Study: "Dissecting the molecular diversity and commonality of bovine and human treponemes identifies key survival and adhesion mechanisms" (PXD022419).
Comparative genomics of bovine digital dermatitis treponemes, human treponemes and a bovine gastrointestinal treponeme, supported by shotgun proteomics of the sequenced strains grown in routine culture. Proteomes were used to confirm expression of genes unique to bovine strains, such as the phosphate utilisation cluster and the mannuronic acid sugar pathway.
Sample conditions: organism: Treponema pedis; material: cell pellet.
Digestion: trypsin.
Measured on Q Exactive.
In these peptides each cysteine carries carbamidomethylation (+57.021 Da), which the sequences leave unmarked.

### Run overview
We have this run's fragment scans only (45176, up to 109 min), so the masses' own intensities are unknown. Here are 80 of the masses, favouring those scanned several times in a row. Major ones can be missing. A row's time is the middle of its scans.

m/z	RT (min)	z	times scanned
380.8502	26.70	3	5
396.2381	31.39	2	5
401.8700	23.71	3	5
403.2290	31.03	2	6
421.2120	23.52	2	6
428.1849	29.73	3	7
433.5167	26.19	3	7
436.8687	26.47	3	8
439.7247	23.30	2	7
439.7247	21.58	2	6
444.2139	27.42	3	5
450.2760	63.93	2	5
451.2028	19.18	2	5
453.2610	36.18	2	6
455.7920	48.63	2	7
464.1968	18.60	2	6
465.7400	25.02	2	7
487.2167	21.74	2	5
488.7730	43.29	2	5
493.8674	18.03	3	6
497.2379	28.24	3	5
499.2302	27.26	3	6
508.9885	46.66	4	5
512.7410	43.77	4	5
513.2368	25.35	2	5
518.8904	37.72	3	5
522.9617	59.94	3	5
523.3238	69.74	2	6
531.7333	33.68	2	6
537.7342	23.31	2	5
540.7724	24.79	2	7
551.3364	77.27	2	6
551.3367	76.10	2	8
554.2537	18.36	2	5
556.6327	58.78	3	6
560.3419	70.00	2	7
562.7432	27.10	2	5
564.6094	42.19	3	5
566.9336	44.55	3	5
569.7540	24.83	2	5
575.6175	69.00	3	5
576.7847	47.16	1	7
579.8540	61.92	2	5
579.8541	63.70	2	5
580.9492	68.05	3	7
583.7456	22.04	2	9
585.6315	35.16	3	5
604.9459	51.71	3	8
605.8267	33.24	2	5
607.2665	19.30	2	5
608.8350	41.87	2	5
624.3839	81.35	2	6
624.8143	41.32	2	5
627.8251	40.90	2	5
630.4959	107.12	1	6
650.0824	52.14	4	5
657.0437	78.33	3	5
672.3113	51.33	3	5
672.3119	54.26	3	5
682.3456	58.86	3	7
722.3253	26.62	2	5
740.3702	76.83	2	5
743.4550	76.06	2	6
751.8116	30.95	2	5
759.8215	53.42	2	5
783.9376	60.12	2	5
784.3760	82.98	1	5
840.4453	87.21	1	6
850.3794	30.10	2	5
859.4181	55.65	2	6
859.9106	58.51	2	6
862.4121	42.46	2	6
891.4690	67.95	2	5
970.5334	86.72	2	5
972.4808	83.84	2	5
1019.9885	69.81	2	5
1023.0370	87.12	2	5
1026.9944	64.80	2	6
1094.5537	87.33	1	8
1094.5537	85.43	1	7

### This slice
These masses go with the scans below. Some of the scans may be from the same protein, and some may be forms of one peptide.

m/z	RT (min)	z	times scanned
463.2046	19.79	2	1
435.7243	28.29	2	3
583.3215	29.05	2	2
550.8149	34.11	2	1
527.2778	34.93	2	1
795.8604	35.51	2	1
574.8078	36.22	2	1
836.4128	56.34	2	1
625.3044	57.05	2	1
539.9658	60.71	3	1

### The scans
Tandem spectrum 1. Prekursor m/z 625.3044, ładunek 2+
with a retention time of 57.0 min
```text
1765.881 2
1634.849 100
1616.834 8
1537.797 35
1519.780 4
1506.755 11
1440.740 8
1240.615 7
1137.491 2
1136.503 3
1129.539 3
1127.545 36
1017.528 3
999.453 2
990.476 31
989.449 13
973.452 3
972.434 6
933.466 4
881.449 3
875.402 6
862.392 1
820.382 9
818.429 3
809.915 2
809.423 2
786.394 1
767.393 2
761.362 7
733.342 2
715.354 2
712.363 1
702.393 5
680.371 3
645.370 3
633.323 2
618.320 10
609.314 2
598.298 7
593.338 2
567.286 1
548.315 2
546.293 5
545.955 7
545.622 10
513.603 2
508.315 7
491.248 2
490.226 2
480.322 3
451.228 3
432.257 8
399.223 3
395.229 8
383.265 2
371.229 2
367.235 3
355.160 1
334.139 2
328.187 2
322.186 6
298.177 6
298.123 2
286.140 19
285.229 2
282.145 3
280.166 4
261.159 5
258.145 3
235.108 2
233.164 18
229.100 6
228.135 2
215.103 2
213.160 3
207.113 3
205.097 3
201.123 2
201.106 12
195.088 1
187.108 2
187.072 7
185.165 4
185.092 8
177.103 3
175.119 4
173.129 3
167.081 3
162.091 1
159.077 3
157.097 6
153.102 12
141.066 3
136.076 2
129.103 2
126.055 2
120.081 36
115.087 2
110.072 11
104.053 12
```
Sequences that fit:
1. LFNNYFEFR [confident]
Protein: Membrane protein insertase YidC (yidC, A0AA87TFL3, Treponema medium)
What each peak is: 175.119 (y1 +R), 322.186 (y2 +F), 451.228 (y3 +E), 598.298 (y4 +F), 761.362 (y5 +Y), 875.402 (y6 +N), 989.449 (y7 +N), 1136.503 (y8 +F), 261.159 (b2 +LF), 972.434 (y7-NH3), 233.164 (a2), 120.081 (imm. F), 136.076 (imm. Y)

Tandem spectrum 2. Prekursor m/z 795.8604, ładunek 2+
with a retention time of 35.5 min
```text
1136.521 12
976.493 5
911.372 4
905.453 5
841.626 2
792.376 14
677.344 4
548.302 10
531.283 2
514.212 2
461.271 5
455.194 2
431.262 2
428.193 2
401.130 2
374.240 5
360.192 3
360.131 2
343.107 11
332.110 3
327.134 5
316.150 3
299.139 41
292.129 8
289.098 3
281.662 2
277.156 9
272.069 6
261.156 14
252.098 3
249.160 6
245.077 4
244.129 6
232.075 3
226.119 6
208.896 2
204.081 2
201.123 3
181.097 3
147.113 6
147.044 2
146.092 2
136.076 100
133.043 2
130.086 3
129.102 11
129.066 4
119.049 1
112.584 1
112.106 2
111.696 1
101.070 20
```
Sequences that fit:
1. YYQCAIDESSLNK [confident]
Protein: Rpn family recombination-promoting nuclease/putative transposase (TPE_0052, S5ZRC0, Treponema pedis)
What each peak is: 147.113 (y1 +K), 261.156 (y2 +N), 374.240 (y3 +L), 461.271 (y4 +S), 548.302 (y5 +S), 677.344 (y6 +E), 792.376 (y7 +D), 905.453 (y8 +I), 976.493 (y9 +A), 1136.521 (y10 +C), 327.134 (b2 +YY), 455.194 (b3 +Q), 129.102 (y1-H2O), 130.086 (y1-NH3), 244.129 (y2-NH3), 531.283 (y5-NH3), 299.139 (a2), 201.123 (internal-SL), 204.081 (internal-CA-CO), 232.075 (internal-CA), 245.077 (internal-DE), 289.098 (internal-QC), 292.129 (internal-YQ), 332.110 (internal-DES), 360.131 (internal-QCA), 101.070 (imm. Q), 133.043 (imm. C(cam)), 136.076 (imm. Y)

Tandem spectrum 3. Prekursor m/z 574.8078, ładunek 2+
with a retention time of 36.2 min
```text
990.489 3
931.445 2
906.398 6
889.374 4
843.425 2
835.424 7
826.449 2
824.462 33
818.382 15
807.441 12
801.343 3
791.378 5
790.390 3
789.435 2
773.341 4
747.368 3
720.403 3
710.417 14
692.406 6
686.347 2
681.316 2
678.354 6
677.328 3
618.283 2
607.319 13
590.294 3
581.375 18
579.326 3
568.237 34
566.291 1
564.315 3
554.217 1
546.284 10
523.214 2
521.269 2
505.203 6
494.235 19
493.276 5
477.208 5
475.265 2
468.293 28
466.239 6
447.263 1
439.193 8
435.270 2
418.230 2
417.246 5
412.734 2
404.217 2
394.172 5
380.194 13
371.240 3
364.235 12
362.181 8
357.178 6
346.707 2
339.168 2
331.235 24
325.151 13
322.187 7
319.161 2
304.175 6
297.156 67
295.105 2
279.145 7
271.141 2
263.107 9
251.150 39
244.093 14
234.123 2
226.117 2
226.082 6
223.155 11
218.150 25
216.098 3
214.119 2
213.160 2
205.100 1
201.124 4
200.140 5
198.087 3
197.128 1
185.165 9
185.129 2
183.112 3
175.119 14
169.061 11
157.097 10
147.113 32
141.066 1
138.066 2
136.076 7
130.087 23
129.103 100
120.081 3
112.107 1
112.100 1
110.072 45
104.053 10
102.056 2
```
Sequences that fit:
1. (pyro)-QGGVNELHLAK [confident]
Protein: Flagellin (TPE_2206, S5ZWC7, Treponema pedis)
What each peak is: 147.113 (y1 +K), 218.150 (y2 +A), 331.235 (y3 +L), 468.293 (y4 +H), 581.375 (y5 +L), 710.417 (y6 +E), 824.462 (y7 +N), 412.734 (y7++), 169.061 (b2 +(pyro)-QG), 226.082 (b3 +G), 325.151 (b4 +V), 439.193 (b5 +N), 568.237 (b6 +E), 681.316 (b7 +L), 818.382 (b8 +H), 466.239 (b9++ +L), 129.103 (y1-H2O), 130.087 (y1-NH3), 200.140 (y2-H2O), 201.124 (y2-NH3), 692.406 (y6-H2O), 346.707 (y6-H2O++), 807.441 (y7-NH3), 404.217 (y7-NH3++), 801.343 (b8-NH3), 141.066 (a2), 198.087 (a3), 297.156 (a4), 790.390 (a8), 566.291 (prec-NH3++), 157.097 (internal-GV), 185.129 (internal-LA), 214.119 (internal-VN), 216.098 (internal-NE-CO), 223.155 (internal-LH-CO), 244.093 (internal-NE), 251.150 (internal-LH), 271.141 (internal-GVN), 322.187 (internal-HLA), 339.168 (internal-NEL-H2O), 357.178 (internal-NEL), 362.181 (internal-ELH-H2O), 364.235 (internal-LHL), 380.194 (internal-ELH), 435.270 (internal-LHLA), 493.276 (internal-ELHL), 494.235 (internal-NELH), 102.056 (imm. E), 110.072 (imm. H)
Likely also present: GKDGVGATMDNMELER (3+, m/z 574.93): 175.119 (y1), 417.246 (y3), 546.284 (y4), 677.328 (y5), 686.347 (b8), 906.398 (y7)

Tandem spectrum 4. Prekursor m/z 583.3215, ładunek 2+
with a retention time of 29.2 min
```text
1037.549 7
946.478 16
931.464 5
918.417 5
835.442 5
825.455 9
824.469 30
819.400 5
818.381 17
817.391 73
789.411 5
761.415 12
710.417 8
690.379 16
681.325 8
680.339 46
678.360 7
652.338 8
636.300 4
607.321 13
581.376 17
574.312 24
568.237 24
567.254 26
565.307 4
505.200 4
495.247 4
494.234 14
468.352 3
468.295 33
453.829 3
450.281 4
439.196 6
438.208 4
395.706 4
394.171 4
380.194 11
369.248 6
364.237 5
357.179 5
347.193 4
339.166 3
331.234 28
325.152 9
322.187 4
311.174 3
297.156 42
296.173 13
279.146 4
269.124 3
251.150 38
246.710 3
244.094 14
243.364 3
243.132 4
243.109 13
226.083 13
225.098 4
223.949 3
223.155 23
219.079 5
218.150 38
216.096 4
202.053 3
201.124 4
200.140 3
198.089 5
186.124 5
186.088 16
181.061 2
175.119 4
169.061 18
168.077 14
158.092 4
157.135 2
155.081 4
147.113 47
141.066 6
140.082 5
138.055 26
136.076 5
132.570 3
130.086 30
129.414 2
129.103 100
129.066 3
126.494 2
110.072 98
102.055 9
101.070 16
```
Against scan 3, the neutral mass is about 17.03 Da heavier. Shared peaks include that scan's y1, y2, y3, y4, y5, y6 and y7. Moved by the same mass: that scan's b2 to 186.088, b3 to 243.109.
Sequences that fit:
1. QGGVNELHLAK [confident]
Protein: Flagellin (TPE_2206, S5ZWC7, Treponema pedis)
What each peak is: 147.113 (y1 +K), 218.150 (y2 +A), 331.234 (y3 +L), 468.295 (y4 +H), 581.376 (y5 +L), 710.417 (y6 +E), 824.469 (y7 +N), 186.088 (b2 +QG), 243.109 (b3 +G), 129.103 (y1-H2O), 130.086 (y1-NH3), 200.140 (y2-H2O), 201.124 (y2-NH3), 450.281 (y4-H2O), 168.077 (b2-H2O), 169.061 (b2-NH3), 225.098 (b3-H2O), 226.083 (b3-NH3), 325.152 (b4-NH3), 438.208 (b5-H2O), 439.196 (b5-NH3), 567.254 (b6-H2O), 568.237 (b6-NH3), 680.339 (b7-H2O), 681.325 (b7-NH3), 817.391 (b8-H2O), 818.381 (b8-NH3), 931.464 (b9-NH3), 101.070 (a1), 158.092 (a2), 574.312 (prec-H2O++), 223.155 (internal-LH-CO), 243.132 (internal-EL), 244.094 (internal-NE), 251.150 (internal-LH), 322.187 (internal-HLA), 339.166 (internal-NEL-H2O), 357.179 (internal-NEL), 364.237 (internal-LHL), 380.194 (internal-ELH), 494.234 (internal-NELH), 102.055 (imm. E), 110.072 (imm. H)

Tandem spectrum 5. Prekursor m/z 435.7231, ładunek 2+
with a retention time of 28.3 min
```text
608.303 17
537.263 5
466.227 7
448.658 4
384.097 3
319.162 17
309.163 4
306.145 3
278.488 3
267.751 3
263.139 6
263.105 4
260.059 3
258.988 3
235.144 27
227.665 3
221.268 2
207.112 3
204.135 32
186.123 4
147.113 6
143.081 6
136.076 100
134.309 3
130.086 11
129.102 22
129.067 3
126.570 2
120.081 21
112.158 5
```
Sequences that fit:
1. VYAAFDGK [confident]
Protein: P-type Zn(2+) transporter (cadA, S5ZWR5, Treponema pedis)
What each peak is: 147.113 (y1 +K), 204.135 (y2 +G), 319.162 (y3 +D), 466.227 (y4 +F), 537.263 (y5 +A), 608.303 (y6 +A), 263.139 (b2 +VY), 129.102 (y1-H2O), 130.086 (y1-NH3), 186.123 (y2-H2O), 235.144 (a2), 143.081 (internal-AA), 306.145 (internal-YAA), 120.081 (imm. F), 136.076 (imm. Y)

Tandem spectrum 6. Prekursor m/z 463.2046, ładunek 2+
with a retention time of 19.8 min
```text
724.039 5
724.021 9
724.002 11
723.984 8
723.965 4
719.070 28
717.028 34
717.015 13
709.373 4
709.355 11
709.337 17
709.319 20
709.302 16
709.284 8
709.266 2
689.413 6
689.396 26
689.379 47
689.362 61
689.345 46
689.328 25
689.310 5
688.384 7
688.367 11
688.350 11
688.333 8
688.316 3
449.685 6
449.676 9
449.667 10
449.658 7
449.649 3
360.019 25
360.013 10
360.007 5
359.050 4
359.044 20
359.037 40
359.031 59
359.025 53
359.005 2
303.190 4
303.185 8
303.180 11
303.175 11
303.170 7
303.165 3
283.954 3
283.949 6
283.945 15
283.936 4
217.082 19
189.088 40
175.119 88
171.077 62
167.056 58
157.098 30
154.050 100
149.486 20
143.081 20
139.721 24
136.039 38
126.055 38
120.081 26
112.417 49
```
Sequences that fit:
1. SEGFSDGAR [leaning]
Protein: Rpn family recombination-promoting nuclease/putative transposase (TPE_0052, S5ZRC0, Treponema pedis), if the peptide is right
What each peak is: 175.119 (y1 +R), 303.180 (y3 +GA), 709.319 (y7), 217.082 (b2 +SE), 189.088 (a2), 120.081 (imm. F)

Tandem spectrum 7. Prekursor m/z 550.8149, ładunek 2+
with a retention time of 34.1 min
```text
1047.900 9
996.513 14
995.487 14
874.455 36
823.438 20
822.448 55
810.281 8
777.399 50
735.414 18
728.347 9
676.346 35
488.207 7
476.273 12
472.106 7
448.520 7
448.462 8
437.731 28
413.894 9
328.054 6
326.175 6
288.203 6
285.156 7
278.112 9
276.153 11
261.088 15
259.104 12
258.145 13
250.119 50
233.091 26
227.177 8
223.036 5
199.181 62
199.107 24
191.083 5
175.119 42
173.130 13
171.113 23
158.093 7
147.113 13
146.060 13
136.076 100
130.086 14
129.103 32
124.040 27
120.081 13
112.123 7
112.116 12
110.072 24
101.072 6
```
Sequences that fit:
1. ILPTAESIEK [confident]
Protein: Precorrin-6X reductase (TPE_1163, S5ZZG7, Treponema pedis)
What each peak is: 147.113 (y1 +K), 276.153 (y2 +E), 476.273 (y4 +SI), 676.346 (y6 +AE), 777.399 (y7 +T), 874.455 (y8 +P), 437.731 (y8++), 227.177 (b2 +IL), 129.103 (y1-H2O), 130.086 (y1-NH3), 258.145 (y2-H2O), 199.181 (a2)

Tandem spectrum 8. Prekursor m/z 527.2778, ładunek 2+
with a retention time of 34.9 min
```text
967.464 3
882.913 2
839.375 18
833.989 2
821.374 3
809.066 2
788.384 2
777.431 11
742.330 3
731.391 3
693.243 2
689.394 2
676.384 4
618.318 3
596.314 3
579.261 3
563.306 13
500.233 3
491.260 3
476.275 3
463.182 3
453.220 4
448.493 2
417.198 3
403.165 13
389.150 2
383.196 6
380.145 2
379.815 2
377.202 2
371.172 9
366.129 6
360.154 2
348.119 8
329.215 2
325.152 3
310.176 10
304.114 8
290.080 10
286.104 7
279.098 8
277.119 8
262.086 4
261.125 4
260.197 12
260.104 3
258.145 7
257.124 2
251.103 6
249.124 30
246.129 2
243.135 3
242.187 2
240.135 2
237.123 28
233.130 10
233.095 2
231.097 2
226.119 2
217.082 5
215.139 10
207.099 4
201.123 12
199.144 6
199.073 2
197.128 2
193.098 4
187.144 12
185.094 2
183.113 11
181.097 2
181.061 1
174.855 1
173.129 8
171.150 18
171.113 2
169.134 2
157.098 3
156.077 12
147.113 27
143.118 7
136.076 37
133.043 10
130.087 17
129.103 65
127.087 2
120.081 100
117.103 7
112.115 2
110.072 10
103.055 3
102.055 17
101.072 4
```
Sequences that fit:
1. FETISSEIK [confident]
Protein: P-type Zn(2+) transporter (cadA, S5ZWR5, Treponema pedis)
What each peak is: 147.113 (y1 +K), 260.197 (y2 +I), 476.275 (y4 +SE), 563.306 (y5 +S), 676.384 (y6 +I), 777.431 (y7 +T), 277.119 (b2 +FE), 491.260 (b4 +TI), 129.103 (y1-H2O), 130.087 (y1-NH3), 242.187 (y2-H2O), 360.154 (b3-H2O), 249.124 (a2), 286.104 (internal-SSE-H2O), 304.114 (internal-SSE), 417.198 (internal-ISSE), 102.055 (imm. E), 120.081 (imm. F)
Likely also present: VCELLKPYSDTEK (3+, m/z 527.93): 260.104 (b2), 377.202 (y3), 389.150 (b3), 579.261 (y5), 742.330 (y6), 839.375 (y7)

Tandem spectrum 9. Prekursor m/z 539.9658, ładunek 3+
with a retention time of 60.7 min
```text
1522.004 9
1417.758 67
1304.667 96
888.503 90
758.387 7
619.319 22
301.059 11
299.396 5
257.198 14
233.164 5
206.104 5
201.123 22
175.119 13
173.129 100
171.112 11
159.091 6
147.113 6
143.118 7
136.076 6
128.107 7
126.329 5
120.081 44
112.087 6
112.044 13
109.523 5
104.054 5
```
Sequences that fit:
1. SIIGLMDLRPEFAR [fairly confident]
Protein: P-type Zn(2+) transporter (cadA, S5ZWR5, Treponema pedis)
What each peak is: 175.119 (y1 +R), 619.319 (y5), 888.503 (y7 +LR), 1304.667 (y11), 1417.758 (y12 +I), 201.123 (b2 +SI), 758.387 (y6-NH3), 173.129 (a2), 143.118 (internal-IG-CO), 171.112 (internal-IG), 104.054 (imm. M), 112.087 (imm. R-NH3), 120.081 (imm. F)

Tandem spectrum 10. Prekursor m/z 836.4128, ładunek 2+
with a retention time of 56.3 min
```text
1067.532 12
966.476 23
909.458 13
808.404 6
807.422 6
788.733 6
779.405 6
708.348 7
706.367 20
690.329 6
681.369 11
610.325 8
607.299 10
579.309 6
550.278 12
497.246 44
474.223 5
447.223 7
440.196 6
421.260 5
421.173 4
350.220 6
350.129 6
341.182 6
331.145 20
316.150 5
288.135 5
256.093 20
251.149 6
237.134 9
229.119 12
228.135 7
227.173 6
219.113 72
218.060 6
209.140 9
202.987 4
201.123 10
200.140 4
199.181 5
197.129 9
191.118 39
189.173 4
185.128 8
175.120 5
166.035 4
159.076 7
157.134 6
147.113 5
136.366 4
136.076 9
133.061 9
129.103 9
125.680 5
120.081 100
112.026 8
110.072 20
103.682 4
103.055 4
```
Sequences that fit:
1. FALDSATGPMALHVGAN [confident]
Protein: Flagellin (TPE_2206, S5ZWC7, Treponema pedis)
What each peak is: 133.061 (y1 +N), 497.246 (y5), 610.325 (y6 +L), 681.369 (y7 +A), 909.458 (y9 +PM), 966.476 (y10 +G), 1067.532 (y11 +T), 219.113 (b2 +FA), 447.223 (b4 +LD), 191.118 (a2), 157.134 (internal-AL-CO), 159.076 (internal-SA), 185.128 (internal-AL), 201.123 (internal-LD-CO), 209.140 (internal-HV-CO), 228.135 (internal-VGA), 229.119 (internal-LD), 237.134 (internal-HV), 251.149 (internal-LH), 316.150 (internal-LDS), 350.220 (internal-LHV), 550.278 (internal-PMALH), 110.072 (imm. H), 120.081 (imm. F)

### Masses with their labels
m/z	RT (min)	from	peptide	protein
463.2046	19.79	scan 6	SEGFSDGAR (uncertain)	Rpn family recombination-promoting nuclease/putative transposase (S5ZRC0), if the peptide is right
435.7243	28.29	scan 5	VYAAFDGK	cadA
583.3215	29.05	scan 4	QGGVNELHLAK	Flagellin (S5ZWC7)
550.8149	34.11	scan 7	ILPTAESIEK	Precorrin-6X reductase (S5ZZG7)
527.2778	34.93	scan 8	FETISSEIK	cadA
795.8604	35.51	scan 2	YYQCAIDESSLNK	Rpn family recombination-promoting nuclease/putative transposase (S5ZRC0)
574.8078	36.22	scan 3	(pyro)-QGGVNELHLAK	Flagellin (S5ZWC7)
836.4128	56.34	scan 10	FALDSATGPMALHVGAN	Flagellin (S5ZWC7)
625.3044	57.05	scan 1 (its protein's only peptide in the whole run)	LFNNYFEFR	yidC (rests on one peptide)
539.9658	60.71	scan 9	SIIGLMDLRPEFAR	cadA

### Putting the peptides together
- Scans 3, 4 and 10: 2 peptides of Flagellin (TPE_2206, S5ZWC7, Treponema pedis). These scans cover residues 9-19 and 134-150 of its 279 residues.
- Scans 5, 8 and 9: 3 peptides of P-type Zn(2+) transporter (cadA, S5ZWR5, Treponema pedis). These scans cover residues 206-219, 550-557 and 622-630 of its 750 residues.